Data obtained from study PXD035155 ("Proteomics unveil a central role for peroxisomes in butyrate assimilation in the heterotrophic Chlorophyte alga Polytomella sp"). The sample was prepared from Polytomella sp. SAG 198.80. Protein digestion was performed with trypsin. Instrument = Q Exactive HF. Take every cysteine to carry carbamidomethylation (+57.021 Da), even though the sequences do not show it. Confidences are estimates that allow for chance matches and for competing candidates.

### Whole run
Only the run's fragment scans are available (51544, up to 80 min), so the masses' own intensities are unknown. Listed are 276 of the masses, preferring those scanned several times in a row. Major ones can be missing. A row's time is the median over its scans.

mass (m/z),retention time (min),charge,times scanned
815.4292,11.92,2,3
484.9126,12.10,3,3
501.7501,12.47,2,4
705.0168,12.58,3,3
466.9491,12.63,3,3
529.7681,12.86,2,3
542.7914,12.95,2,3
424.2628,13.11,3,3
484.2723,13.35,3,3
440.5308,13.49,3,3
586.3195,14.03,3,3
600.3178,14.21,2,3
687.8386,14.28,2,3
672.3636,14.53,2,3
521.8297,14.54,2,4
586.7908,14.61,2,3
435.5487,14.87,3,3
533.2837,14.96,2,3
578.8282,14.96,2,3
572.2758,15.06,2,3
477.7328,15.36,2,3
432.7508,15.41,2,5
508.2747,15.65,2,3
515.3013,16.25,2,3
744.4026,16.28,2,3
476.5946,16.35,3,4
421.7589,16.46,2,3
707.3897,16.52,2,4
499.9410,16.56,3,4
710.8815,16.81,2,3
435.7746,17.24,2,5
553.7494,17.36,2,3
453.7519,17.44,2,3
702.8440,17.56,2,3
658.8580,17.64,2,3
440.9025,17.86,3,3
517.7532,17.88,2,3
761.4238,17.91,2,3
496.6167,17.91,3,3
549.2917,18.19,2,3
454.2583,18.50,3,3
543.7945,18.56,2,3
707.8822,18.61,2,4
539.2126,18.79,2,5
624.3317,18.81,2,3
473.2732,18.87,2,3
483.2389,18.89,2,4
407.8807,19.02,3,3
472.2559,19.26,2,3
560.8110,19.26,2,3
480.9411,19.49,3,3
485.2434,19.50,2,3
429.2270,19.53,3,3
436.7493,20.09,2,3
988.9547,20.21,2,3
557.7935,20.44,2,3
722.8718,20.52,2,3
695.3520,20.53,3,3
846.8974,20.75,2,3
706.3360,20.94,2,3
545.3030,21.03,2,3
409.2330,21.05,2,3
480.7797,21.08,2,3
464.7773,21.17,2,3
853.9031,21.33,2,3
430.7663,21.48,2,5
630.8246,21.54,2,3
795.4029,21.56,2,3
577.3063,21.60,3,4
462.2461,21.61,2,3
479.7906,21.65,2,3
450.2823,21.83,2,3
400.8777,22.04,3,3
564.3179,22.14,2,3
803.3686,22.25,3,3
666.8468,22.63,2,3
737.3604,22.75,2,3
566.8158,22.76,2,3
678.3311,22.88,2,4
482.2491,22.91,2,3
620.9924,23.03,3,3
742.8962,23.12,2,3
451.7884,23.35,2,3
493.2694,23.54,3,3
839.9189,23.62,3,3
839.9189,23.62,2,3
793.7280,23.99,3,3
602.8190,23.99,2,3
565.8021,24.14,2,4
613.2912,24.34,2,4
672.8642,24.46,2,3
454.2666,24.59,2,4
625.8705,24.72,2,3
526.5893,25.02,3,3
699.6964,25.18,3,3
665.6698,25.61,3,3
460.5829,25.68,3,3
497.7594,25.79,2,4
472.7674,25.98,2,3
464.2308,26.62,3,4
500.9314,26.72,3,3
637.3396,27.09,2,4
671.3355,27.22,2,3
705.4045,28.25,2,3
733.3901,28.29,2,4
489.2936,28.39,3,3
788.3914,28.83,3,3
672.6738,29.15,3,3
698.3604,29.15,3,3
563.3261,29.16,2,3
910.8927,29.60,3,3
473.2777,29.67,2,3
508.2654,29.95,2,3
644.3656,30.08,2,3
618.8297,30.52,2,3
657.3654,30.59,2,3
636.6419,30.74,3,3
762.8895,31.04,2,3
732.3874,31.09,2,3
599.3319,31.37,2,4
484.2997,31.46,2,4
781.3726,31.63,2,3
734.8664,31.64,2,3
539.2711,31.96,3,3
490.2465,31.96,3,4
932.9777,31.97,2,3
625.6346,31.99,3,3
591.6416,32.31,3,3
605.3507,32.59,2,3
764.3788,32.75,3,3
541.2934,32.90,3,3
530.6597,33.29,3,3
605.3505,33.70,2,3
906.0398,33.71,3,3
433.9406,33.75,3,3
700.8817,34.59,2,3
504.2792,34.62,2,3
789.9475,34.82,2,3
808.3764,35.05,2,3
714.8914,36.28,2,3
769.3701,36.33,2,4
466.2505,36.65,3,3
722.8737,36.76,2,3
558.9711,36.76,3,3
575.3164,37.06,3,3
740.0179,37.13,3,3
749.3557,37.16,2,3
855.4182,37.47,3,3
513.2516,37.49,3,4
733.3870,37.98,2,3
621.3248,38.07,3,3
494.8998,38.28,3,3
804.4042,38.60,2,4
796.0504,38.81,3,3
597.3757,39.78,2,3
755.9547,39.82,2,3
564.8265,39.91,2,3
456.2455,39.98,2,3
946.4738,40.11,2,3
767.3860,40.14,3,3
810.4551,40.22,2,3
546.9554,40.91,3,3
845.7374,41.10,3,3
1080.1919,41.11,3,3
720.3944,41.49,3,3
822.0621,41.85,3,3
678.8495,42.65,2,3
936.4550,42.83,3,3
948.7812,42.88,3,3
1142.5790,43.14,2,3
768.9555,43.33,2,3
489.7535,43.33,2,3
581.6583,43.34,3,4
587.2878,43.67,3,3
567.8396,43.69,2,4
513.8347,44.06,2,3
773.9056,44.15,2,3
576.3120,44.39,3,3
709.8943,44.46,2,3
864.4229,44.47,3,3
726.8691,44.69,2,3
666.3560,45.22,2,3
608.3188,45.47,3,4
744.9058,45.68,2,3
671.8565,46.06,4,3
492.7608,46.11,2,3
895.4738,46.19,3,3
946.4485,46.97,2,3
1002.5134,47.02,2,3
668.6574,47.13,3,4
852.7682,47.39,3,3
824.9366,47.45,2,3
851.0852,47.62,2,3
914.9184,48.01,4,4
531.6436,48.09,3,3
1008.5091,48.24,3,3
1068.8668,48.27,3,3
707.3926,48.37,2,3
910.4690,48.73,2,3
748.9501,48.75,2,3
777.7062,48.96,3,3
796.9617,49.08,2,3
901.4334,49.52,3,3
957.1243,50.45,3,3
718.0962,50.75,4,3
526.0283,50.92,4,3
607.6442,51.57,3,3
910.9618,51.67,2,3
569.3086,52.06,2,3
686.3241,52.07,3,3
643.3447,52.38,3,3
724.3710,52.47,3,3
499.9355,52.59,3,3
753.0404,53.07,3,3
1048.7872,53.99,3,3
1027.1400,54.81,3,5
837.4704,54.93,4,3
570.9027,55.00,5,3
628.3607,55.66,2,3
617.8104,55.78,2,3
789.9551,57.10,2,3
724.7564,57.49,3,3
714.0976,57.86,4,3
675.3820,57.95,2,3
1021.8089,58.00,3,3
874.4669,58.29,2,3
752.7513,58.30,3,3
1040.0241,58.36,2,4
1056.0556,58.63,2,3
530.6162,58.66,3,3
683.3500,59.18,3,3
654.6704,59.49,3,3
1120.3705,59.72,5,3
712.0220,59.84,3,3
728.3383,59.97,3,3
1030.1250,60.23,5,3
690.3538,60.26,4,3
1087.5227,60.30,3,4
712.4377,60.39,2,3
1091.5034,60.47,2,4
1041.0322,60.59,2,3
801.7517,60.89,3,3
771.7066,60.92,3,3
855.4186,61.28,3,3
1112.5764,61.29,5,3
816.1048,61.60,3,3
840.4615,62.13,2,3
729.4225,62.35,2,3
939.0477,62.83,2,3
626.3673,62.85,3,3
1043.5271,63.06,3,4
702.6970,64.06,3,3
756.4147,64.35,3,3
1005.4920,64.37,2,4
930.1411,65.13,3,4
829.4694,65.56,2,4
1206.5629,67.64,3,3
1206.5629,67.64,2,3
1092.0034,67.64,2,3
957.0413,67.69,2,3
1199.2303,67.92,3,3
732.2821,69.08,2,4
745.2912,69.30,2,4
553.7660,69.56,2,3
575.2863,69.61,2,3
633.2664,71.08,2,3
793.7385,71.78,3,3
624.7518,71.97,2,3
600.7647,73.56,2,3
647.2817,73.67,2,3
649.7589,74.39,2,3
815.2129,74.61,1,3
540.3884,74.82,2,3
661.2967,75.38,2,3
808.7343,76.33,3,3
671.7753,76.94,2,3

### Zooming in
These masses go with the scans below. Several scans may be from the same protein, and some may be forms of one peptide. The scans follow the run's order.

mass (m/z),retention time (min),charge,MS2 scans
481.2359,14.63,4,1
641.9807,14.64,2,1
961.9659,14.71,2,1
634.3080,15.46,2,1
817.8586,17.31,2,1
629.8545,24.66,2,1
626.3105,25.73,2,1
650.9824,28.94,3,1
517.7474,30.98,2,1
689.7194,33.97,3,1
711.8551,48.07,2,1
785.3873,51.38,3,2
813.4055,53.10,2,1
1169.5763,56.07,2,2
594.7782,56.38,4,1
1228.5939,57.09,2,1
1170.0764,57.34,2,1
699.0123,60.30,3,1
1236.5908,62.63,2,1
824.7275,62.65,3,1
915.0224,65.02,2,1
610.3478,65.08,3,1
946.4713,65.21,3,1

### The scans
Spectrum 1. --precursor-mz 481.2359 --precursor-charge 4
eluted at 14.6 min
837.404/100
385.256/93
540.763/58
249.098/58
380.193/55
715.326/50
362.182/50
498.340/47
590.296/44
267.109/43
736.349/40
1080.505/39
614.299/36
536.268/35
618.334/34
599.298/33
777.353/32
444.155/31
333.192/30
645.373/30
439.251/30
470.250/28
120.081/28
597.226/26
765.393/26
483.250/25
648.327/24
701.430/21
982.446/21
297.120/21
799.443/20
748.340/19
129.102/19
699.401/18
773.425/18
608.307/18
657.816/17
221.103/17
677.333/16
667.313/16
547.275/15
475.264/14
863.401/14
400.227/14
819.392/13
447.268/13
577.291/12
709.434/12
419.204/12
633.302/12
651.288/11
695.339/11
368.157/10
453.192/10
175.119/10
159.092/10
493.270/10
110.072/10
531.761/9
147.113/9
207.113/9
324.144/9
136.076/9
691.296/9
Call: EHLIDSFDKTHEHWK
Conf.: near certain
From: Alpha-1,4 glucan phosphorylase (PPAR00522_LOCUS10682, A0A7S0V133, Polytomella parva)
Interpreted peaks:
837.404/100 <y6>
385.256/93 <none>
540.763/58 <y8^2+>
249.098/58 <b2-18>
380.193/55 <b3>
715.326/50 <y11^2+>
362.182/50 <b3-18>
498.340/47 <none>
590.296/44 <b5-18>
267.109/43 <b2>
736.349/40 <y5>
1080.505/39 <y8>
614.299/36 <y9^2+>
536.268/35 <none>
618.334/34 <none>
599.298/33 <y4>
777.353/32 <none>
444.155/31 <none>
333.192/30 <y2>
645.373/30 <none>
439.251/30 <none>
470.250/28 <y3>
120.081/28 <imm(F)>
597.226/26 <none>
765.393/26 <none>
483.250/25 <y7^2+>
648.327/24 <none>
701.430/21 <none>
982.446/21 <none>
297.120/21 <none>
799.443/20 <none>
748.340/19 <none>
129.102/19 <y1-18>
699.401/18 <none>
773.425/18 <none>
608.307/18 <b5>
657.816/17 <y10^2+>
221.103/17 <none>
677.333/16 <b6-18>
667.313/16 <none>
547.275/15 <none>
475.264/14 <b4-18>
863.401/14 <none>
400.227/14 <none>
819.392/13 <y6-18>
447.268/13 <none>
577.291/12 <none>
709.434/12 <none>
419.204/12 <y6^2+>
633.302/12 <none>
651.288/11 <none>
695.339/11 <b6>
368.157/10 <int THE>
453.192/10 <none>
175.119/10 <none>
159.092/10 <imm(W)>
493.270/10 <b4>
110.072/10 <imm(H)>
531.761/9 <y8-18^2+>
147.113/9 <y1>
207.113/9 <none>
324.144/9 <int HW>
136.076/9 <none>
691.296/9 <none>

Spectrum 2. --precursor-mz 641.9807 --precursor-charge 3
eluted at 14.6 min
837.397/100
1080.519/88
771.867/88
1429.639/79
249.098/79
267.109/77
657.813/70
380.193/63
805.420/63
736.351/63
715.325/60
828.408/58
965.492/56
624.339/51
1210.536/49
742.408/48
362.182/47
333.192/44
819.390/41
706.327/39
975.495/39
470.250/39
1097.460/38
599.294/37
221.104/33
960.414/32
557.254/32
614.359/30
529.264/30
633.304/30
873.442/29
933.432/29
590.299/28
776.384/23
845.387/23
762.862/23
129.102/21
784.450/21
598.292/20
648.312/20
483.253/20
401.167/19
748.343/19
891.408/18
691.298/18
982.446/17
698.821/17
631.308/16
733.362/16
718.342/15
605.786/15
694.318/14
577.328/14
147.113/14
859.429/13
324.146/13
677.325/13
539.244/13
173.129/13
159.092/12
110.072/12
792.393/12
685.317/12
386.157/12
Call: EHLIDSFDKTHEHWK as its M+2 isotope
Conf.: near certain
From: Alpha-1,4 glucan phosphorylase (PPAR00522_LOCUS10682, A0A7S0V133, Polytomella parva)
Interpreted peaks:
837.397/100 <y6>
1080.519/88 <y8>
771.867/88 <y12^2+>
1429.639/79 <y11>
249.098/79 <b2-18>
267.109/77 <b2>
657.813/70 <y10^2+>
380.193/63 <b3>
805.420/63 <none>
736.351/63 <y5>
715.325/60 <y11^2+>
828.408/58 <y13^2+>
965.492/56 <y7>
624.339/51 <none>
1210.536/49 <none>
742.408/48 <none>
362.182/47 <b3-18>
333.192/44 <y2>
819.390/41 <y6-18>
706.327/39 <y11-18^2+>
975.495/39 <none>
470.250/39 <y3>
1097.460/38 <none>
599.294/37 <y4>
221.104/33 <none>
960.414/32 <none>
557.254/32 <none>
614.359/30 <none>
529.264/30 <none>
633.304/30 <none>
873.442/29 <none>
933.432/29 <none>
590.299/28 <b5-18>
776.384/23 <none>
845.387/23 <none>
762.862/23 <y12-18^2+>
129.102/21 <y1-18>
784.450/21 <none>
598.292/20 <y14^3+>
648.312/20 <none>
483.253/20 <y7^2+>
401.167/19 <none>
748.343/19 <none>
891.408/18 <none>
691.298/18 <none>
982.446/17 <none>
698.821/17 <none>
631.308/16 <none>
733.362/16 <none>
718.342/15 <y5-18>
605.786/15 <y9-17^2+>
694.318/14 <none>
577.328/14 <none>
147.113/14 <y1>
859.429/13 <none>
324.146/13 <int HW>
677.325/13 <b6-18>
539.244/13 <none>
173.129/13 <none>
159.092/12 <imm(W)>
110.072/12 <imm(H)>
792.393/12 <none>
685.317/12 <none>
386.157/12 <none>

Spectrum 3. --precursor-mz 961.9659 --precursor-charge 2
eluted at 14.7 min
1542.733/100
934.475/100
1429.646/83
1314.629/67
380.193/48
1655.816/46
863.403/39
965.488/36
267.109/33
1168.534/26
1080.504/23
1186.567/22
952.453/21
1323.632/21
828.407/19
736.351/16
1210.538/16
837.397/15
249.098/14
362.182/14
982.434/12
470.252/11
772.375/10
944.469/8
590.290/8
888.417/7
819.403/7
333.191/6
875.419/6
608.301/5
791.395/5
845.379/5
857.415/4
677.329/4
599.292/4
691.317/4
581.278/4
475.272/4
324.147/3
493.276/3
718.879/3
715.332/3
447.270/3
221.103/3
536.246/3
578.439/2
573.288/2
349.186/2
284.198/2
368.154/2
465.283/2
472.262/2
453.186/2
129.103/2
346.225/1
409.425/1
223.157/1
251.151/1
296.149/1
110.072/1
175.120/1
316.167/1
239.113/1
Call: EHLIDSFDKTHEHWK as its M+1 isotope
Conf.: near certain
From: Alpha-1,4 glucan phosphorylase (PPAR00522_LOCUS10682, A0A7S0V133, Polytomella parva)
Interpreted peaks:
1542.733/100 <y12>
934.475/100 <none>
1429.646/83 <y11>
1314.629/67 <y10>
380.193/48 <b3>
1655.816/46 <y13>
863.403/39 <none>
965.488/36 <y7>
267.109/33 <b2>
1168.534/26 <none>
1080.504/23 <y8>
1186.567/22 <b10>
952.453/21 <p-18^2+>
1323.632/21 <b11>
828.407/19 <y13^2+>
736.351/16 <y5>
1210.538/16 <none>
837.397/15 <y6>
249.098/14 <b2-18>
362.182/14 <b3-18>
982.434/12 <none>
470.252/11 <y3>
772.375/10 <none>
944.469/8 <none>
590.290/8 <b5-18>
888.417/7 <b14^2+>
819.403/7 <none>
333.191/6 <y2>
875.419/6 <none>
608.301/5 <b5>
791.395/5 <none>
845.379/5 <none>
857.415/4 <none>
677.329/4 <b6-18>
599.292/4 <y4>
691.317/4 <none>
581.278/4 <y4-18>
475.272/4 <b4-18>
324.147/3 <int HW>
493.276/3 <b4>
718.879/3 <none>
715.332/3 <y11^2+>
447.270/3 <none>
221.103/3 <none>
536.246/3 <none>
578.439/2 <none>
573.288/2 <none>
349.186/2 <none>
284.198/2 <none>
368.154/2 <int THE>
465.283/2 <a4>
472.262/2 <none>
453.186/2 <int EHW>
129.103/2 <y1-18>
346.225/1 <none>
409.425/1 <none>
223.157/1 <int HL-28>
251.151/1 <int HL>
296.149/1 <int HW-28>
110.072/1 <imm(H)>
175.120/1 <none>
316.167/1 <y2-17>
239.113/1 <a2>

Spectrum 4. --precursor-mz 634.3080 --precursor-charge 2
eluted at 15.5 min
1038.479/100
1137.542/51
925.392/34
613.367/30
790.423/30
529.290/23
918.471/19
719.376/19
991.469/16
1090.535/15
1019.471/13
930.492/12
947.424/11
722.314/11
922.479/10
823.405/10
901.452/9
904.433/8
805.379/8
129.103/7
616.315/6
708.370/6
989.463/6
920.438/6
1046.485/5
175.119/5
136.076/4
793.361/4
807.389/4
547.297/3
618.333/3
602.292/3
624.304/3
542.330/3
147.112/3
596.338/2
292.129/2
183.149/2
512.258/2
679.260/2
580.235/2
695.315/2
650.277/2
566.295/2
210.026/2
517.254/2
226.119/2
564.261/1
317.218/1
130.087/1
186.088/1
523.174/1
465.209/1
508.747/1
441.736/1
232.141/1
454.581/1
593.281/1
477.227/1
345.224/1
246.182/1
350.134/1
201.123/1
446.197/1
Call: DAYQATAW(+15.99)AVR
Conf.: very likely
From: Alpha-1,4 glucan phosphorylase (PPAR00522_LOCUS10682, A0A7S0V133, Polytomella parva)
Interpreted peaks:
1038.479/100 <none>
1137.542/51 <none>
925.392/34 <none>
613.367/30 <none>
790.423/30 <y7>
529.290/23 <y4-18>
918.471/19 <y8>
719.376/19 <y6>
991.469/16 <none>
1090.535/15 <none>
1019.471/13 <none>
930.492/12 <none>
947.424/11 <none>
722.314/11 <none>
922.479/10 <none>
823.405/10 <none>
901.452/9 <y8-17>
904.433/8 <none>
805.379/8 <none>
129.103/7 <none>
616.315/6 <none>
708.370/6 <none>
989.463/6 <none>
920.438/6 <none>
1046.485/5 <none>
175.119/5 <y1>
136.076/4 <imm(Y)>
793.361/4 <none>
807.389/4 <none>
547.297/3 <y4>
618.333/3 <y5>
602.292/3 <none>
624.304/3 <none>
542.330/3 <none>
147.112/3 <none>
596.338/2 <none>
292.129/2 <none>
183.149/2 <none>
512.258/2 <none>
679.260/2 <none>
580.235/2 <none>
695.315/2 <none>
650.277/2 <b6>
566.295/2 <none>
210.026/2 <none>
517.254/2 <none>
226.119/2 <none>
564.261/1 <none>
317.218/1 <none>
130.087/1 <none>
186.088/1 <none>
523.174/1 <none>
465.209/1 <none>
508.747/1 <none>
441.736/1 <none>
232.141/1 <none>
454.581/1 <none>
593.281/1 <none>
477.227/1 <none>
345.224/1 <y3>
246.182/1 <none>
350.134/1 <b3>
201.123/1 <none>
446.197/1 <none>

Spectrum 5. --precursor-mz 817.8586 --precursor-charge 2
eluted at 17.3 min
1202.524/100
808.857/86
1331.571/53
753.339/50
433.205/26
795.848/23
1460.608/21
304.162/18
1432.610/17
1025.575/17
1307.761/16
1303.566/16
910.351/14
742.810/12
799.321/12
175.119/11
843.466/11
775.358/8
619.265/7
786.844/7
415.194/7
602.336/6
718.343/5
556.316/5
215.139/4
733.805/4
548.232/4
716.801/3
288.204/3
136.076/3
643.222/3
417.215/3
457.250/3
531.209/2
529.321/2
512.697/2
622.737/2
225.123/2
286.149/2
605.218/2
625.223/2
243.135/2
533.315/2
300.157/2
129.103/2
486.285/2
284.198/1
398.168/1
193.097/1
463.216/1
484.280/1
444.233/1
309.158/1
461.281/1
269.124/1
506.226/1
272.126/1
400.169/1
Call: ELGYTTETVADEER with a sodium ion in place of a proton (+21.982 Da); the site is not settled
Conf.: very likely
From: Alpha-1,4 glucan phosphorylase (PPAR00522_LOCUS10682, A0A7S0V133, Polytomella parva)
Interpreted peaks:
1202.524/100 <b11>
808.857/86 <p-18^2+>
1331.571/53 <b12>
753.339/50 <y13^2+>
433.205/26 <y3>
795.848/23 <none>
1460.608/21 <b13>
304.162/18 <y2>
1432.610/17 <a13>
1025.575/17 <none>
1307.761/16 <none>
1303.566/16 <a12>
910.351/14 <none>
742.810/12 <none>
799.321/12 <none>
175.119/11 <y1>
843.466/11 <none>
775.358/8 <none>
619.265/7 <y5>
786.844/7 <none>
415.194/7 <y3-18>
602.336/6 <none>
718.343/5 <y6>
556.316/5 <none>
215.139/4 <a2>
733.805/4 <none>
548.232/4 <y4>
716.801/3 <none>
288.204/3 <none>
136.076/3 <imm(Y)>
643.222/3 <none>
417.215/3 <none>
457.250/3 <none>
531.209/2 <y4-17>
529.321/2 <none>
512.697/2 <none>
622.737/2 <none>
225.123/2 <b2-18>
286.149/2 <y2-18>
605.218/2 <none>
625.223/2 <none>
243.135/2 <b2>
533.315/2 <none>
300.157/2 <b3>
129.103/2 <none>
486.285/2 <none>
284.198/1 <none>
398.168/1 <none>
193.097/1 <none>
463.216/1 <b4>
484.280/1 <none>
444.233/1 <none>
309.158/1 <none>
461.281/1 <none>
269.124/1 <none>
506.226/1 <none>
272.126/1 <none>
400.169/1 <none>

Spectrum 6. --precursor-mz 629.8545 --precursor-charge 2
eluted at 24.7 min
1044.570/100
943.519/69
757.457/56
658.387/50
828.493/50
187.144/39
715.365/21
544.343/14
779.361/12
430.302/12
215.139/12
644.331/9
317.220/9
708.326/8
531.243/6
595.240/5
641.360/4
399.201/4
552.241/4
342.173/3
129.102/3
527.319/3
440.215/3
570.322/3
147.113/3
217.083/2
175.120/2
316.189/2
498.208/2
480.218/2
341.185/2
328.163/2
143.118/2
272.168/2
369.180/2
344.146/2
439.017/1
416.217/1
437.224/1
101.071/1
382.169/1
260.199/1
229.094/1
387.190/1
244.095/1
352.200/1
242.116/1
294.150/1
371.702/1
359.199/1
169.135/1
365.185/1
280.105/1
Call: TLTN(+0.98)AVNNLGLK
Conf.: near certain
From: Alpha-1,4 glucan phosphorylase (PPAR00522_LOCUS10682, A0A7S0V133, Polytomella parva)
Interpreted peaks:
1044.570/100 <y10>
943.519/69 <y9>
757.457/56 <y7>
658.387/50 <y6>
828.493/50 <y8>
187.144/39 <a2>
715.365/21 <b7>
544.343/14 <y5>
779.361/12 <none>
430.302/12 <y4>
215.139/12 <b2>
644.331/9 <none>
317.220/9 <y3>
708.326/8 <none>
531.243/6 <none>
595.240/5 <none>
641.360/4 <y6-17>
399.201/4 <int AVNN>
552.241/4 <none>
342.173/3 <none>
129.102/3 <y1-18>
527.319/3 <y5-17>
440.215/3 <none>
570.322/3 <y11-18^2+>
147.113/3 <y1>
217.083/2 <int TN(+0.98)>
175.120/2 <none>
316.189/2 <b3>
498.208/2 <none>
480.218/2 <none>
341.185/2 <none>
328.163/2 <int VNN>
143.118/2 <none>
272.168/2 <none>
369.180/2 <none>
344.146/2 <none>
439.017/1 <none>
416.217/1 <none>
437.224/1 <none>
101.071/1 <none>
382.169/1 <none>
260.199/1 <y2>
229.094/1 <int NN>
387.190/1 <int TN(+0.98)AV>
244.095/1 <none>
352.200/1 <none>
242.116/1 <none>
294.150/1 <none>
371.702/1 <none>
359.199/1 <none>
169.135/1 <none>
365.185/1 <none>
280.105/1 <none>

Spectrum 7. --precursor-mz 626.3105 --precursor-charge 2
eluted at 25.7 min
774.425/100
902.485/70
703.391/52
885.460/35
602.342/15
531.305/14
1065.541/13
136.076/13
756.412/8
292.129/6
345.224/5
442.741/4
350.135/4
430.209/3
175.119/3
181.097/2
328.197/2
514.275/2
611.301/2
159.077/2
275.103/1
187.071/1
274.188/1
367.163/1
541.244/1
Compared with scan 4, the neutral mass is about 15.99 Da lighter. The peaks in common include that scan's b3, y1 and y3. Moved by the same mass: scan 4's y4 to 531.305, y5 to 602.342, y6 to 703.391, y7 to 774.425, y8 to 902.485.
Call: DAYQATAWAVR
Conf.: near certain
From: Alpha-1,4 glucan phosphorylase (PPAR00522_LOCUS10682, A0A7S0V133, Polytomella parva)
Interpreted peaks:
774.425/100 <y7>
902.485/70 <y8>
703.391/52 <y6>
885.460/35 <y8-17>
602.342/15 <y5>
531.305/14 <y4>
1065.541/13 <y9>
136.076/13 <imm(Y)>
756.412/8 <y7-18>
292.129/6 <int YQ>
345.224/5 <y3>
442.741/4 <y8-18^2+>
350.135/4 <b3>
430.209/3 <int ATAW>
175.119/3 <y1>
181.097/2 <none>
328.197/2 <y3-17>
514.275/2 <y4-17>
611.301/2 <none>
159.077/2 <a2>
275.103/1 <none>
187.071/1 <b2>
274.188/1 <y2>
367.163/1 <none>
541.244/1 <none>

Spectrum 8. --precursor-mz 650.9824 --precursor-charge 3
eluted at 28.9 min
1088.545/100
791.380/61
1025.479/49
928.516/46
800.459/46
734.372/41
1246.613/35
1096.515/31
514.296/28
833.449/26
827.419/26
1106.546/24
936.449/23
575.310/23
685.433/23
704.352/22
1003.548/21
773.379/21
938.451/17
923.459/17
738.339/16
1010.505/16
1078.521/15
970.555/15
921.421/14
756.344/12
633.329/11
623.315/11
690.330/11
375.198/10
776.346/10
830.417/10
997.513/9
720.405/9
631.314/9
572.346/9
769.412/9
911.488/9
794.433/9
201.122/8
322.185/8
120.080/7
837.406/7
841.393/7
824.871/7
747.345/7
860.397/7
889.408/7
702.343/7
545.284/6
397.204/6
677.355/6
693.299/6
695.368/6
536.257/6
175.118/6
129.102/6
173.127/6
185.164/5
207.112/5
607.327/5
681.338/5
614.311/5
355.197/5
Call: ASSGAPTPSVASFSESLNNK
Conf.: very likely
From: Alpha-1,4 glucan phosphorylase (PPAR00522_LOCUS10682, A0A7S0V133, Polytomella parva)
Interpreted peaks:
1088.545/100 <none>
791.380/61 <y7>
1025.479/49 <y9>
928.516/46 <none>
800.459/46 <none>
734.372/41 <none>
1246.613/35 <none>
1096.515/31 <y10>
514.296/28 <none>
833.449/26 <none>
827.419/26 <none>
1106.546/24 <none>
936.449/23 <none>
575.310/23 <y5>
685.433/23 <none>
704.352/22 <y6>
1003.548/21 <none>
773.379/21 <y7-18>
938.451/17 <y8>
923.459/17 <none>
738.339/16 <b9-18>
1010.505/16 <none>
1078.521/15 <none>
970.555/15 <none>
921.421/14 <y8-17>
756.344/12 <b9>
633.329/11 <none>
623.315/11 <none>
690.330/11 <y13^2+>
375.198/10 <y3>
776.346/10 <none>
830.417/10 <none>
997.513/9 <none>
720.405/9 <none>
631.314/9 <none>
572.346/9 <none>
769.412/9 <none>
911.488/9 <none>
794.433/9 <none>
201.122/8 <none>
322.185/8 <none>
120.080/7 <imm(F)>
837.406/7 <b10-18>
841.393/7 <none>
824.871/7 <none>
747.345/7 <none>
860.397/7 <none>
889.408/7 <none>
702.343/7 <none>
545.284/6 <none>
397.204/6 <none>
677.355/6 <none>
693.299/6 <none>
695.368/6 <none>
536.257/6 <none>
175.118/6 <none>
129.102/6 <y1-18>
173.127/6 <none>
185.164/5 <none>
207.112/5 <none>
607.327/5 <none>
681.338/5 <y13-18^2+>
614.311/5 <none>
355.197/5 <none>

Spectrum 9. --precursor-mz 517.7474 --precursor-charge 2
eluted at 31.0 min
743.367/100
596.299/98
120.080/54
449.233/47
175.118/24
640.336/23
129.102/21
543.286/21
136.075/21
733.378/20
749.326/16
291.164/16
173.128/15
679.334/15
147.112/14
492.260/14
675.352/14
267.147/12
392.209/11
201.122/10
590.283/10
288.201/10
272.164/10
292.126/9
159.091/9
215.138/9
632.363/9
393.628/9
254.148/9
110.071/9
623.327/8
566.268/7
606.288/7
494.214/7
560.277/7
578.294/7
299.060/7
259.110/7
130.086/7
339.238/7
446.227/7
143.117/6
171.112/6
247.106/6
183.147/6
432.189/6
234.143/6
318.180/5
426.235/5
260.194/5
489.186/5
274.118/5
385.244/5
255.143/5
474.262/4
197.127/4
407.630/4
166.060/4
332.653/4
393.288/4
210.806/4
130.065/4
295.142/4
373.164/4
Call: SGFFFGTGSK
Conf.: near certain
From: Uncharacterized protein (PPAR00522_LOCUS21763, A0A7S0YQU7, Polytomella parva)
Interpreted peaks:
743.367/100 <y7>
596.299/98 <y6>
120.080/54 <imm(F)>
449.233/47 <y5>
175.118/24 <none>
640.336/23 <none>
129.102/21 <y1-18>
543.286/21 <none>
136.075/21 <none>
733.378/20 <none>
749.326/16 <none>
291.164/16 <y3>
173.128/15 <none>
679.334/15 <none>
147.112/14 <y1>
492.260/14 <none>
675.352/14 <none>
267.147/12 <int FF-28>
392.209/11 <y4>
201.122/10 <none>
590.283/10 <none>
288.201/10 <none>
272.164/10 <none>
292.126/9 <b3>
159.091/9 <none>
215.138/9 <none>
632.363/9 <none>
393.628/9 <none>
254.148/9 <none>
110.071/9 <none>
623.327/8 <none>
566.268/7 <none>
606.288/7 <none>
494.214/7 <none>
560.277/7 <none>
578.294/7 <y6-18>
299.060/7 <none>
259.110/7 <none>
130.086/7 <y1-17>
339.238/7 <none>
446.227/7 <none>
143.117/6 <none>
171.112/6 <none>
247.106/6 <none>
183.147/6 <none>
432.189/6 <none>
234.143/6 <y2>
318.180/5 <none>
426.235/5 <none>
260.194/5 <none>
489.186/5 <none>
274.118/5 <b3-18>
385.244/5 <none>
255.143/5 <none>
474.262/4 <none>
197.127/4 <none>
407.630/4 <none>
166.060/4 <none>
332.653/4 <none>
393.288/4 <none>
210.806/4 <none>
130.065/4 <none>
295.142/4 <int FF>
373.164/4 <none>

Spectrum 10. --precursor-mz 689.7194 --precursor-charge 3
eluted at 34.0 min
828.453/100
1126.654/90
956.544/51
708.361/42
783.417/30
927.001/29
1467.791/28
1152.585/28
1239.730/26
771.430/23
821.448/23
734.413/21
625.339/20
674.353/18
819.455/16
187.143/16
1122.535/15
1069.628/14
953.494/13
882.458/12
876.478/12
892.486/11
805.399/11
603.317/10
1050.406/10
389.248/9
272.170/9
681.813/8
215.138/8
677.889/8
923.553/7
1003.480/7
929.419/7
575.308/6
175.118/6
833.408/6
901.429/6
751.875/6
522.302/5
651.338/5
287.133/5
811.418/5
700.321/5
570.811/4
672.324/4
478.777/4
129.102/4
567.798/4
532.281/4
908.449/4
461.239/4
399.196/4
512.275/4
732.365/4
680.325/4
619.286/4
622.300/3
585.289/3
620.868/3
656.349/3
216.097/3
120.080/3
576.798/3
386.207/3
Call: TLTNAVNNLGLKGPVADTLR
Conf.: near certain
From: Alpha-1,4 glucan phosphorylase (PPAR00522_LOCUS10682, A0A7S0V133, Polytomella parva)
Interpreted peaks:
828.453/100 <y8>
1126.654/90 <y11>
956.544/51 <y9>
708.361/42 <none>
783.417/30 <none>
927.001/29 <y18^2+>
1467.791/28 <none>
1152.585/28 <none>
1239.730/26 <y12>
771.430/23 <y7>
821.448/23 <none>
734.413/21 <y14^2+>
625.339/20 <none>
674.353/18 <none>
819.455/16 <y16^2+>
187.143/16 <a2>
1122.535/15 <none>
1069.628/14 <y10>
953.494/13 <none>
882.458/12 <none>
876.478/12 <y17^2+>
892.486/11 <none>
805.399/11 <none>
603.317/10 <none>
1050.406/10 <none>
389.248/9 <y3>
272.170/9 <none>
681.813/8 <none>
215.138/8 <b2>
677.889/8 <none>
923.553/7 <none>
1003.480/7 <none>
929.419/7 <none>
575.308/6 <y5>
175.118/6 <y1>
833.408/6 <none>
901.429/6 <none>
751.875/6 <none>
522.302/5 <none>
651.338/5 <none>
287.133/5 <int TNA>
811.418/5 <y8-17>
700.321/5 <none>
570.811/4 <none>
672.324/4 <none>
478.777/4 <y9^2+>
129.102/4 <none>
567.798/4 <none>
532.281/4 <none>
908.449/4 <none>
461.239/4 <none>
399.196/4 <int NAVN>
512.275/4 <none>
732.365/4 <none>
680.325/4 <none>
619.286/4 <none>
622.300/3 <none>
585.289/3 <none>
620.868/3 <none>
656.349/3 <none>
216.097/3 <int TN>
120.080/3 <none>
576.798/3 <none>
386.207/3 <none>

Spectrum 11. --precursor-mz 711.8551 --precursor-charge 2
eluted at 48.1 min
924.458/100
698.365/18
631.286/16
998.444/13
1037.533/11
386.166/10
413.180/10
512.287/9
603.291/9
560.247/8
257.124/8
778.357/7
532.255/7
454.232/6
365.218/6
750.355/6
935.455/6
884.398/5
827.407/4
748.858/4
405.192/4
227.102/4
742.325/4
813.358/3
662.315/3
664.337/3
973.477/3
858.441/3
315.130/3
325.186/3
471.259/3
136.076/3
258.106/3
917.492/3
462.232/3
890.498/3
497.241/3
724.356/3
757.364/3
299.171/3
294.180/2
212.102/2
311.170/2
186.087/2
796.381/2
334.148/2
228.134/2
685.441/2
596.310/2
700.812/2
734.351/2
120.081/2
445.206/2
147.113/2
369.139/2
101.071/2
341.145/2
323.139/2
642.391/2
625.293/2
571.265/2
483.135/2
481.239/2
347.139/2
Call: AGQEIPEWFAFK
Conf.: near certain
From: sulfate adenylyltransferase (PPAR00522_LOCUS21808, A0A7S0VKW8, Polytomella parva)
Interpreted peaks:
924.458/100 <y7>
698.365/18 <y5>
631.286/16 <int PEWFA>
998.444/13 <none>
1037.533/11 <none>
386.166/10 <b4>
413.180/10 <int PEW>
512.287/9 <y4>
603.291/9 <none>
560.247/8 <int PEWF>
257.124/8 <b3>
778.357/7 <int PEWFAF>
532.255/7 <none>
454.232/6 <none>
365.218/6 <y3>
750.355/6 <none>
935.455/6 <none>
884.398/5 <none>
827.407/4 <y6>
748.858/4 <none>
405.192/4 <int WFA>
227.102/4 <int PE>
742.325/4 <none>
813.358/3 <none>
662.315/3 <none>
664.337/3 <none>
973.477/3 <none>
858.441/3 <none>
315.130/3 <int GQE>
325.186/3 <none>
471.259/3 <none>
136.076/3 <none>
258.106/3 <int QE>
917.492/3 <none>
462.232/3 <none>
890.498/3 <none>
497.241/3 <none>
724.356/3 <none>
757.364/3 <none>
299.171/3 <none>
294.180/2 <y2>
212.102/2 <none>
311.170/2 <none>
186.087/2 <int GQ>
796.381/2 <none>
334.148/2 <none>
228.134/2 <none>
685.441/2 <none>
596.310/2 <none>
700.812/2 <none>
734.351/2 <none>
120.081/2 <imm(F)>
445.206/2 <none>
147.113/2 <y1>
369.139/2 <b4-17>
101.071/2 <a2>
341.145/2 <none>
323.139/2 <none>
642.391/2 <none>
625.293/2 <none>
571.265/2 <none>
483.135/2 <none>
481.239/2 <b5-18>
347.139/2 <none>

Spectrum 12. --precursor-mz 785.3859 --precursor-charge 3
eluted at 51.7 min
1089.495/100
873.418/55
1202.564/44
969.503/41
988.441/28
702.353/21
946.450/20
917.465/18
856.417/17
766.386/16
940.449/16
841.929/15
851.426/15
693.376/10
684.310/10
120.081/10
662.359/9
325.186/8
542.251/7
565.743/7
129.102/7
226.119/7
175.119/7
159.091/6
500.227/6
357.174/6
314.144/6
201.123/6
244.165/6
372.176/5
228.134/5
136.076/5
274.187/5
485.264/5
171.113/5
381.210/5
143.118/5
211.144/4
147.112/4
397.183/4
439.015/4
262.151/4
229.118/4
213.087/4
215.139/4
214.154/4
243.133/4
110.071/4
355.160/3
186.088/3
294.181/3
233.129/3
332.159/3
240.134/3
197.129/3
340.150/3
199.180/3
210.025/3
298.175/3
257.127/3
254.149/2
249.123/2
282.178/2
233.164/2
Call: GQQVEVPDIWLTDGNPW(+15.99)EVR
Conf.: likely
Runners-up: GQQVEVPDIWLTDGNP(+15.99)WEVR (long shot)
From: Alpha-1,4 glucan phosphorylase (PPAR00522_LOCUS10682, A0A7S0V133, Polytomella parva), if the peptide is right
Interpreted peaks (top candidate):
1089.495/100 <y9>
873.418/55 <y7>
1202.564/44 <y10>
969.503/41 <none>
988.441/28 <y8>
702.353/21 <y5>
946.450/20 <none>
917.465/18 <none>
856.417/17 <none>
766.386/16 <none>
940.449/16 <none>
841.929/15 <none>
851.426/15 <none>
693.376/10 <none>
684.310/10 <none>
120.081/10 <none>
662.359/9 <none>
325.186/8 <none>
542.251/7 <b5>
565.743/7 <none>
129.102/7 <none>
226.119/7 <none>
175.119/7 <y1>
159.091/6 <imm(W)>
500.227/6 <none>
357.174/6 <int QVE>
314.144/6 <b3>
201.123/6 <int VE-28>
244.165/6 <none>
372.176/5 <none>
228.134/5 <int QV>
136.076/5 <none>
274.187/5 <y2>
485.264/5 <none>
171.113/5 <none>
381.210/5 <none>
143.118/5 <none>
211.144/4 <none>
147.112/4 <none>
397.183/4 <none>
439.015/4 <none>
262.151/4 <none>
229.118/4 <int VE>
213.087/4 <int PD>
215.139/4 <int LT>
214.154/4 <none>
243.133/4 <none>
110.071/4 <none>
355.160/3 <none>
186.088/3 <b2>
294.181/3 <none>
233.129/3 <none>
332.159/3 <none>
240.134/3 <none>
197.129/3 <int VP>
340.150/3 <none>
199.180/3 <none>
210.025/3 <none>
298.175/3 <none>
257.127/3 <none>
254.149/2 <none>
249.123/2 <none>
282.178/2 <none>
233.164/2 <none>

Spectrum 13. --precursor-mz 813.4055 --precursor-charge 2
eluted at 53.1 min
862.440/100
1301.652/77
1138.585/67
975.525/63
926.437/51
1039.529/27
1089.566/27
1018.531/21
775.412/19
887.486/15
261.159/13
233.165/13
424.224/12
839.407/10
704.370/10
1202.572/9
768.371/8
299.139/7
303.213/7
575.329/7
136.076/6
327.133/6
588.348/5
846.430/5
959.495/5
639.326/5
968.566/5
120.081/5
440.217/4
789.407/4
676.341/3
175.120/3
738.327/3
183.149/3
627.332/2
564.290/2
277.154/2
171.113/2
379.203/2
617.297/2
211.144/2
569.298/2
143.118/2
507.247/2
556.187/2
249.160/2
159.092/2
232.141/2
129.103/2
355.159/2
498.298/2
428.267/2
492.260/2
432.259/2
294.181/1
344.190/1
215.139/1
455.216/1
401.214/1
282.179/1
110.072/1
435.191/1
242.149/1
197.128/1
Call: FIYYLSAEFLM(+15.99)GR
Conf.: near certain
From: Alpha-1,4 glucan phosphorylase (PPAR00522_LOCUS10682, A0A7S0V133, Polytomella parva)
Interpreted peaks:
862.440/100 <y8-64>
1301.652/77 <y11-64>
1138.585/67 <y10-64>
975.525/63 <y9-64>
926.437/51 <y8>
1039.529/27 <y9>
1089.566/27 <none>
1018.531/21 <none>
775.412/19 <y7-64>
887.486/15 <none>
261.159/13 <b2>
233.165/13 <a2>
424.224/12 <b3>
839.407/10 <y7>
704.370/10 <y6-64>
1202.572/9 <y10>
768.371/8 <y6>
299.139/7 <none>
303.213/7 <none>
575.329/7 <y5-64>
136.076/6 <imm(Y)>
327.133/6 <none>
588.348/5 <none>
846.430/5 <none>
959.495/5 <none>
639.326/5 <y5>
968.566/5 <none>
120.081/5 <imm(F)>
440.217/4 <int IYY>
789.407/4 <none>
676.341/3 <none>
175.120/3 <y1>
738.327/3 <none>
183.149/3 <none>
627.332/2 <none>
564.290/2 <none>
277.154/2 <none>
171.113/2 <none>
379.203/2 <none>
617.297/2 <none>
211.144/2 <none>
569.298/2 <none>
143.118/2 <none>
507.247/2 <none>
556.187/2 <none>
249.160/2 <none>
159.092/2 <none>
232.141/2 <y2>
129.103/2 <none>
355.159/2 <none>
498.298/2 <none>
428.267/2 <none>
492.260/2 <y4>
432.259/2 <none>
294.181/1 <none>
344.190/1 <none>
215.139/1 <none>
455.216/1 <y8-17^2+>
401.214/1 <none>
282.179/1 <none>
110.072/1 <none>
435.191/1 <none>
242.149/1 <none>
197.128/1 <none>

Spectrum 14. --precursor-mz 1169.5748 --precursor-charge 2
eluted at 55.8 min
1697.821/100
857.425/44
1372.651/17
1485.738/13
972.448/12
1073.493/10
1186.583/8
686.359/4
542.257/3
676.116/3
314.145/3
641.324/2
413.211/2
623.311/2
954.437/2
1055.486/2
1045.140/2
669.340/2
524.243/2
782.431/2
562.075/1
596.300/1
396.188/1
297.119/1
Call: GQQVEVPDIWLTDGNPWEVR
Conf.: near certain
From: Alpha-1,4 glucan phosphorylase (PPAR00522_LOCUS10682, A0A7S0V133, Polytomella parva)
Interpreted peaks:
1697.821/100 <y14>
857.425/44 <y7>
1372.651/17 <y11>
1485.738/13 <y12>
972.448/12 <y8>
1073.493/10 <y9>
1186.583/8 <y10>
686.359/4 <y5>
542.257/3 <b5>
676.116/3 <none>
314.145/3 <b3>
641.324/2 <b6>
413.211/2 <b4>
623.311/2 <b6-18>
954.437/2 <y8-18>
1055.486/2 <y9-18>
1045.140/2 <none>
669.340/2 <y5-17>
524.243/2 <b5-18>
782.431/2 <none>
562.075/1 <none>
596.300/1 <none>
396.188/1 <b4-17>
297.119/1 <b3-17>

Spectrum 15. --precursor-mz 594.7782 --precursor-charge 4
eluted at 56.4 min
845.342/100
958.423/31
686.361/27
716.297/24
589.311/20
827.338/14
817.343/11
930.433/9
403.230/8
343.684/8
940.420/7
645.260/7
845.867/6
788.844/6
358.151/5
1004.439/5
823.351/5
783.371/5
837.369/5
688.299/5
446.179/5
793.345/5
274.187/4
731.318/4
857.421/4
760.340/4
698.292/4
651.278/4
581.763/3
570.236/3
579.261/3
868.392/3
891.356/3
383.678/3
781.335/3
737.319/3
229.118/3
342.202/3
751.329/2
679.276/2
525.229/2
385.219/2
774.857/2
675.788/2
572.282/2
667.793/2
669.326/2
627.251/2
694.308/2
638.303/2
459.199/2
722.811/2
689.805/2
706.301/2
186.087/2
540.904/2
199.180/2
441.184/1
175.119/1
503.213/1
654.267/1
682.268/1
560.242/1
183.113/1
Against scan 14, this peptide measures about 37.95 Da heavier. Shared peaks include scan 14's y5 and y7. Shifted by that mass: that scan's b6 to 679.276.
Call: GQQVEVPDIWLTDGNPWEVR and a potassium ion in place of a proton (+37.956 Da), position not fixed by the fragments
Conf.: very likely
From: Alpha-1,4 glucan phosphorylase (PPAR00522_LOCUS10682, A0A7S0V133, Polytomella parva)
Interpreted peaks:
845.342/100 <none>
958.423/31 <none>
686.361/27 <y5>
716.297/24 <none>
589.311/20 <y4>
827.338/14 <none>
817.343/11 <none>
930.433/9 <none>
403.230/8 <y3>
343.684/8 <y5^2+>
940.420/7 <none>
645.260/7 <none>
845.867/6 <none>
788.844/6 <none>
358.151/5 <none>
1004.439/5 <b9>
823.351/5 <none>
783.371/5 <y6-17>
837.369/5 <none>
688.299/5 <none>
446.179/5 <none>
793.345/5 <none>
274.187/4 <y2>
731.318/4 <none>
857.421/4 <y7>
760.340/4 <none>
698.292/4 <none>
651.278/4 <none>
581.763/3 <none>
570.236/3 <none>
579.261/3 <none>
868.392/3 <none>
891.356/3 <b8>
383.678/3 <none>
781.335/3 <none>
737.319/3 <none>
229.118/3 <none>
342.202/3 <none>
751.329/2 <none>
679.276/2 <b6>
525.229/2 <none>
385.219/2 <y3-18>
774.857/2 <none>
675.788/2 <none>
572.282/2 <y4-17>
667.793/2 <none>
669.326/2 <none>
627.251/2 <none>
694.308/2 <none>
638.303/2 <none>
459.199/2 <none>
722.811/2 <none>
689.805/2 <none>
706.301/2 <none>
186.087/2 <b2>
540.904/2 <none>
199.180/2 <none>
441.184/1 <none>
175.119/1 <y1>
503.213/1 <none>
654.267/1 <none>
682.268/1 <none>
560.242/1 <none>
183.113/1 <none>

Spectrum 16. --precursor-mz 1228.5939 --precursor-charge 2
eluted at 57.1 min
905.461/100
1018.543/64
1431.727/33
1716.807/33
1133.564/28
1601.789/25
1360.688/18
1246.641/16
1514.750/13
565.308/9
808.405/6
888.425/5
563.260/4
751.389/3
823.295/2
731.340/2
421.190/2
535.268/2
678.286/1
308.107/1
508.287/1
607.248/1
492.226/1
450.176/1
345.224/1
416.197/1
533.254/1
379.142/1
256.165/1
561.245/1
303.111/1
Call: LAACFLDSM(+15.99)ANLDLPGWGYGIR
Conf.: near certain
From: Alpha-1,4 glucan phosphorylase (PPAR00522_LOCUS10682, A0A7S0V133, Polytomella parva)
Interpreted peaks:
905.461/100 <y8>
1018.543/64 <y9>
1431.727/33 <y13>
1716.807/33 <none>
1133.564/28 <y10>
1601.789/25 <none>
1360.688/18 <y12>
1246.641/16 <y11>
1514.750/13 <none>
565.308/9 <y5>
808.405/6 <y7>
888.425/5 <y8-17>
563.260/4 <b5>
751.389/3 <y6>
823.295/2 <none>
731.340/2 <none>
421.190/2 <int CFL>
535.268/2 <a5>
678.286/1 <none>
308.107/1 <int CF>
508.287/1 <y4>
607.248/1 <none>
492.226/1 <int ACFL>
450.176/1 <int AACF>
345.224/1 <y3>
416.197/1 <b4>
533.254/1 <none>
379.142/1 <int ACF>
256.165/1 <b3>
561.245/1 <int PGWGY>
303.111/1 <int AAC>

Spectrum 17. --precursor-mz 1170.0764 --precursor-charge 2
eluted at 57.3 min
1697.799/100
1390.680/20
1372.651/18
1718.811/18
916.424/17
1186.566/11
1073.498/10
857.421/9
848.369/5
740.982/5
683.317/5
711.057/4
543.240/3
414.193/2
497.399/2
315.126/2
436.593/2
Call: GQ(+0.98)QVEVPDIWLTDGNPWEVR
Conf.: toss-up
Runners-up: GQQ(+0.98)VEVPDIWLTDGNPWEVR (toss-up)
From: Alpha-1,4 glucan phosphorylase (PPAR00522_LOCUS10682, A0A7S0V133, Polytomella parva)
Interpreted peaks (top candidate):
1697.799/100 <y14>
1390.680/20 <none>
1372.651/18 <y11>
1718.811/18 <none>
916.424/17 <none>
1186.566/11 <y10>
1073.498/10 <y9>
857.421/9 <y7>
848.369/5 <none>
740.982/5 <none>
683.317/5 <none>
711.057/4 <none>
543.240/3 <b5>
414.193/2 <b4>
497.399/2 <none>
315.126/2 <b3>
436.593/2 <none>

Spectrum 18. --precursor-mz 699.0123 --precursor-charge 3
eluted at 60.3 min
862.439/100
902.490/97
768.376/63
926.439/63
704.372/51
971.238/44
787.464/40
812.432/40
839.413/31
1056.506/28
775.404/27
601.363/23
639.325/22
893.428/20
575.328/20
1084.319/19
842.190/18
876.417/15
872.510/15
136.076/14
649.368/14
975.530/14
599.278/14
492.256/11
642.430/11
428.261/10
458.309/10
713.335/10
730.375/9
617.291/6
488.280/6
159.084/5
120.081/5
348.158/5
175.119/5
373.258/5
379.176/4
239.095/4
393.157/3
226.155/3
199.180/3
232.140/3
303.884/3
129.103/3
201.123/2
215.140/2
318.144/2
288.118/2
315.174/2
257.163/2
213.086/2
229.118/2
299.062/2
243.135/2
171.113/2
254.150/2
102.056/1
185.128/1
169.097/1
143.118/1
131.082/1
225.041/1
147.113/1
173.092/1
Relative to scan 13, this peptide measures about 469.22 Da heavier. Recurring here: that scan's y1, y2, y4, y5, y6, y7 and y8. Shifted by that mass: scan 13's b2 to 730.375 (b6 here), b3 to 893.428 (b7 here).
Call: EDPKFIYYLSAEFLM(+15.99)GR
Conf.: near certain
From: Alpha-1,4 glucan phosphorylase (PPAR00522_LOCUS10682, A0A7S0V133, Polytomella parva)
Interpreted peaks:
862.439/100 <y8-64>
902.490/97 <none>
768.376/63 <y6>
926.439/63 <y8>
704.372/51 <y6-64>
971.238/44 <none>
787.464/40 <none>
812.432/40 <int PKFIYY>
839.413/31 <y7>
1056.506/28 <b8>
775.404/27 <y7-64>
601.363/23 <none>
639.325/22 <y5>
893.428/20 <b7>
575.328/20 <y5-64>
1084.319/19 <none>
842.190/18 <none>
876.417/15 <b7-17>
872.510/15 <none>
136.076/14 <imm(Y)>
649.368/14 <int PKFIY>
975.530/14 <y9-64>
599.278/14 <b5-18>
492.256/11 <y4>
642.430/11 <none>
428.261/10 <y4-64>
458.309/10 <none>
713.335/10 <none>
730.375/9 <b6>
617.291/6 <b5>
488.280/6 <none>
159.084/5 <none>
120.081/5 <imm(F)>
348.158/5 <none>
175.119/5 <y1>
373.258/5 <none>
379.176/4 <y3>
239.095/4 <none>
393.157/3 <none>
226.155/3 <none>
199.180/3 <none>
232.140/3 <y2>
303.884/3 <none>
129.103/3 <none>
201.123/2 <none>
215.140/2 <none>
318.144/2 <none>
288.118/2 <int SAE>
315.174/2 <none>
257.163/2 <none>
213.086/2 <none>
229.118/2 <none>
299.062/2 <none>
243.135/2 <none>
171.113/2 <none>
254.150/2 <none>
102.056/1 <a1>
185.128/1 <none>
169.097/1 <none>
143.118/1 <none>
131.082/1 <none>
225.041/1 <none>
147.113/1 <none>
173.092/1 <none>

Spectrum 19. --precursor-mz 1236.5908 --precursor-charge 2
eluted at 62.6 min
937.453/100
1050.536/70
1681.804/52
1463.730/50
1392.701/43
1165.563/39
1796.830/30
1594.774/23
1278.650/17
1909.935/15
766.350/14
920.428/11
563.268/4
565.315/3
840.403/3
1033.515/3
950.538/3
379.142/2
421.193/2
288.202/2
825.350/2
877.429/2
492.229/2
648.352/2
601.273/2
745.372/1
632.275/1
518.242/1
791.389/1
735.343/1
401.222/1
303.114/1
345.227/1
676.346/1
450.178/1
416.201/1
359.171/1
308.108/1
Against scan 16, the neutral mass is about 15.99 Da heavier. The peaks in common include scan 16's b4, b5, y3 and y5.
Call: LAACFLDSMANLDLPGW(+31.99)GYGIR
Conf.: very likely
From: Alpha-1,4 glucan phosphorylase (PPAR00522_LOCUS10682, A0A7S0V133, Polytomella parva)
Interpreted peaks:
937.453/100 <y8>
1050.536/70 <y9>
1681.804/52 <y15>
1463.730/50 <y13>
1392.701/43 <y12>
1165.563/39 <y10>
1796.830/30 <y16>
1594.774/23 <y14>
1278.650/17 <y11>
1909.935/15 <y17>
766.350/14 <y6-17>
920.428/11 <y8-17>
563.268/4 <b5>
565.315/3 <y5>
840.403/3 <y7>
1033.515/3 <y9-17>
950.538/3 <none>
379.142/2 <int ACF>
421.193/2 <int CFL>
288.202/2 <y2>
825.350/2 <none>
877.429/2 <none>
492.229/2 <int ACFL>
648.352/2 <a6>
601.273/2 <none>
745.372/1 <none>
632.275/1 <none>
518.242/1 <none>
791.389/1 <b7>
735.343/1 <none>
401.222/1 <none>
303.114/1 <int AAC>
345.227/1 <y3>
676.346/1 <b6>
450.178/1 <int AACF>
416.201/1 <b4>
359.171/1 <none>
308.108/1 <int CF>

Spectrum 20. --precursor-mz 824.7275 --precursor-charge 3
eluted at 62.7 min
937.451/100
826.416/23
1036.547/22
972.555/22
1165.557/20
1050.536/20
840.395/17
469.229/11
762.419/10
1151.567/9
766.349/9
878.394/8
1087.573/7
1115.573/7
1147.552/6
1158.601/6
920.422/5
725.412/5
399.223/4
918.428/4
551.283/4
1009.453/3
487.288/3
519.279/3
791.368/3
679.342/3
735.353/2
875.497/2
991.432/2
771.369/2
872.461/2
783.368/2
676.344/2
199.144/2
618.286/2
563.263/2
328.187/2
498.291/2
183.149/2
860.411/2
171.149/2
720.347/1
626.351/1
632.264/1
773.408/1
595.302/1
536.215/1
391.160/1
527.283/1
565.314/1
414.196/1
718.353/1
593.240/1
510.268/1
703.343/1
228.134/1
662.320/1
Same neutral mass as scan 19, in a different charge state and at about the same time. The peaks in common include that scan's b5, b6, y5, y7, y8, y9 and y10.
Call: LAACFLDSMANLDLPGW(+31.99)GYGIR
Conf.: very likely
From: Alpha-1,4 glucan phosphorylase (PPAR00522_LOCUS10682, A0A7S0V133, Polytomella parva)
Interpreted peaks:
937.451/100 <y8>
826.416/23 <none>
1036.547/22 <none>
972.555/22 <none>
1165.557/20 <y10>
1050.536/20 <y9>
840.395/17 <y7>
469.229/11 <y8^2+>
762.419/10 <none>
1151.567/9 <none>
766.349/9 <y6-17>
878.394/8 <b8>
1087.573/7 <none>
1115.573/7 <none>
1147.552/6 <y10-18>
1158.601/6 <none>
920.422/5 <y8-17>
725.412/5 <none>
399.223/4 <none>
918.428/4 <none>
551.283/4 <none>
1009.453/3 <b9>
487.288/3 <none>
519.279/3 <none>
791.368/3 <b7>
679.342/3 <none>
735.353/2 <none>
875.497/2 <none>
991.432/2 <b9-18>
771.369/2 <none>
872.461/2 <none>
783.368/2 <y6>
676.344/2 <b6>
199.144/2 <none>
618.286/2 <none>
563.263/2 <b5>
328.187/2 <none>
498.291/2 <none>
183.149/2 <none>
860.411/2 <b8-18>
171.149/2 <none>
720.347/1 <none>
626.351/1 <none>
632.264/1 <none>
773.408/1 <none>
595.302/1 <none>
536.215/1 <int CFLD>
391.160/1 <none>
527.283/1 <none>
565.314/1 <y5>
414.196/1 <int ANLD>
718.353/1 <none>
593.240/1 <none>
510.268/1 <none>
703.343/1 <none>
228.134/1 <int NL>
662.320/1 <none>

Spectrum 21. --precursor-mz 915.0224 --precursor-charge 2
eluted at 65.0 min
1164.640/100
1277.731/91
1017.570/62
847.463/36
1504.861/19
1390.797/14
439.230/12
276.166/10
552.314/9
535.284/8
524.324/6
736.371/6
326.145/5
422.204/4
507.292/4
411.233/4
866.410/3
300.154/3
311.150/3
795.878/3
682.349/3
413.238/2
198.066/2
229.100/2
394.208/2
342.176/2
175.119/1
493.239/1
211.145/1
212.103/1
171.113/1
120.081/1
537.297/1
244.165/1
Call: LPNNLLFGLPIVFDTR
Conf.: near certain
From: sulfate adenylyltransferase (PPAR00522_LOCUS21808, A0A7S0VKW8, Polytomella parva)
Interpreted peaks:
1164.640/100 <y10>
1277.731/91 <y11>
1017.570/62 <y9>
847.463/36 <y7>
1504.861/19 <y13>
1390.797/14 <y12>
439.230/12 <b4>
276.166/10 <y2>
552.314/9 <b5>
535.284/8 <b5-17>
524.324/6 <none>
736.371/6 <none>
326.145/5 <int PNN>
422.204/4 <b4-17>
507.292/4 <none>
411.233/4 <a4>
866.410/3 <none>
300.154/3 <none>
311.150/3 <none>
795.878/3 <none>
682.349/3 <none>
413.238/2 <none>
198.066/2 <none>
229.100/2 <none>
394.208/2 <none>
342.176/2 <int NNL>
175.119/1 <y1>
493.239/1 <none>
211.145/1 <b2>
212.103/1 <int PN>
171.113/1 <int GL>
120.081/1 <imm(F)>
537.297/1 <none>
244.165/1 <none>

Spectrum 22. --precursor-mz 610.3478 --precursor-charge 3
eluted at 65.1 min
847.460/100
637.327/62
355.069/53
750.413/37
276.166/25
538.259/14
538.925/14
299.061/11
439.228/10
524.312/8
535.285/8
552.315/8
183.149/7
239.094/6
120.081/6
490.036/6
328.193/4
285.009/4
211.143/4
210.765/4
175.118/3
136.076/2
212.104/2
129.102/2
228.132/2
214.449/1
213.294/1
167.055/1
The same neutral mass as scan 21, at another charge and at about the same time. Recurring here: that scan's b2, b4, b5, y1, y2 and y7.
Call: LPNNLLFGLPIVFDTR
Conf.: near certain
From: sulfate adenylyltransferase (PPAR00522_LOCUS21808, A0A7S0VKW8, Polytomella parva)
Interpreted peaks:
847.460/100 <y7>
637.327/62 <y5>
355.069/53 <none>
750.413/37 <y6>
276.166/25 <y2>
538.259/14 <y4>
538.925/14 <none>
299.061/11 <none>
439.228/10 <b4>
524.312/8 <none>
535.285/8 <b5-17>
552.315/8 <b5>
183.149/7 <a2>
239.094/6 <none>
120.081/6 <imm(F)>
490.036/6 <none>
328.193/4 <none>
285.009/4 <none>
211.143/4 <b2>
210.765/4 <none>
175.118/3 <y1>
136.076/2 <none>
212.104/2 <int PN>
129.102/2 <none>
228.132/2 <int NL>
214.449/1 <none>
213.294/1 <none>
167.055/1 <none>

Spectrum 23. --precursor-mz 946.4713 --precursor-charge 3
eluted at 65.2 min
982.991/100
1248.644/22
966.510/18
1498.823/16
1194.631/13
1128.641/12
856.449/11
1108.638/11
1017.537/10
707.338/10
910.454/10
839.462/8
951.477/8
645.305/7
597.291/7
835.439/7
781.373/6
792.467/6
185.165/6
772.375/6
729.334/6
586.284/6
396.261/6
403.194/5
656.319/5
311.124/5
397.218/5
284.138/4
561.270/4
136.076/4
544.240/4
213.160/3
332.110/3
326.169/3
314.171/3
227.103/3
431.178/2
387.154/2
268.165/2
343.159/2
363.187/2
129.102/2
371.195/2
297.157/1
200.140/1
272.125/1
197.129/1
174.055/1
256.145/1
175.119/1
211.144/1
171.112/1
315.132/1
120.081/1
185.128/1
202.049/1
Call: not identified

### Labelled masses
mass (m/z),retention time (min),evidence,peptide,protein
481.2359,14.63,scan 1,EHLIDSFDKTHEHWK,"Alpha-1,4 glucan phosphorylase (A0A7S0V133)"
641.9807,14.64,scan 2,EHLIDSFDKTHEHWK as its M+2 isotope,"Alpha-1,4 glucan phosphorylase (A0A7S0V133)"
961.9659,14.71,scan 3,EHLIDSFDKTHEHWK as its M+1 isotope,"Alpha-1,4 glucan phosphorylase (A0A7S0V133)"
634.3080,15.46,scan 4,DAYQATAW(+15.99)AVR,"Alpha-1,4 glucan phosphorylase (A0A7S0V133)"
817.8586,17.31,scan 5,"ELGYTTETVADEER and a sodium ion in place of a proton (+21.982 Da), position not fixed by the fragments","Alpha-1,4 glucan phosphorylase (A0A7S0V133)"
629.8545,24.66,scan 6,TLTN(+0.98)AVNNLGLK,"Alpha-1,4 glucan phosphorylase (A0A7S0V133)"
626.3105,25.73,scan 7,DAYQATAWAVR,"Alpha-1,4 glucan phosphorylase (A0A7S0V133)"
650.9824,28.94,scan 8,ASSGAPTPSVASFSESLNNK,"Alpha-1,4 glucan phosphorylase (A0A7S0V133)"
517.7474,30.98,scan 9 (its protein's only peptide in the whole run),SGFFFGTGSK,Uncharacterized protein (A0A7S0YQU7) (rests on one peptide)
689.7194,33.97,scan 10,TLTNAVNNLGLKGPVADTLR,"Alpha-1,4 glucan phosphorylase (A0A7S0V133)"
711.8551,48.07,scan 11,AGQEIPEWFAFK,sulfate adenylyltransferase (A0A7S0VKW8)
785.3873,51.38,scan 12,GQQVEVPDIWLTDGNPW(+15.99)EVR (uncertain),"Alpha-1,4 glucan phosphorylase (A0A7S0V133), if the peptide is right"
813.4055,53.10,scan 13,FIYYLSAEFLM(+15.99)GR,"Alpha-1,4 glucan phosphorylase (A0A7S0V133)"
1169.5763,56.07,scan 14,GQQVEVPDIWLTDGNPWEVR,"Alpha-1,4 glucan phosphorylase (A0A7S0V133)"
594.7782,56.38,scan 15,GQQVEVPDIWLTDGNPWEVR + a potassium ion in place of a proton (+37.956 Da) (site open),"Alpha-1,4 glucan phosphorylase (A0A7S0V133)"
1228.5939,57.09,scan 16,LAACFLDSM(+15.99)ANLDLPGWGYGIR,"Alpha-1,4 glucan phosphorylase (A0A7S0V133)"
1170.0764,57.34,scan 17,GQ(+0.98)QVEVPDIWLTDGNPWEVR (site uncertain),"Alpha-1,4 glucan phosphorylase (A0A7S0V133)"
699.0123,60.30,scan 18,EDPKFIYYLSAEFLM(+15.99)GR,"Alpha-1,4 glucan phosphorylase (A0A7S0V133)"
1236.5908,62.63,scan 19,LAACFLDSMANLDLPGW(+31.99)GYGIR,"Alpha-1,4 glucan phosphorylase (A0A7S0V133)"
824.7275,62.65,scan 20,LAACFLDSMANLDLPGW(+31.99)GYGIR,"Alpha-1,4 glucan phosphorylase (A0A7S0V133)"
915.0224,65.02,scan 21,LPNNLLFGLPIVFDTR,sulfate adenylyltransferase (A0A7S0VKW8)
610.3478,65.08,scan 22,LPNNLLFGLPIVFDTR,sulfate adenylyltransferase (A0A7S0VKW8)
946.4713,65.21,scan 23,not assigned,-

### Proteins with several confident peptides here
- Scans 1, 2, 3, 4, 5, 6, 7, 8, 10, 13, 14, 15, 16, 17, 18, 19 and 20: 10 peptides of Alpha-1,4 glucan phosphorylase (PPAR00522_LOCUS10682, A0A7S0V133, Polytomella parva). These scans cover residues 50-69, 84-109, 111-161, 173-194 and 208-227 of its 879 residues. Scan 12 may belong here too.
- Scans 11, 21 and 22: 2 peptides of sulfate adenylyltransferase (PPAR00522_LOCUS21808, A0A7S0VKW8, Polytomella parva). These scans cover residues 110-125 and 399-410 of its 427 residues.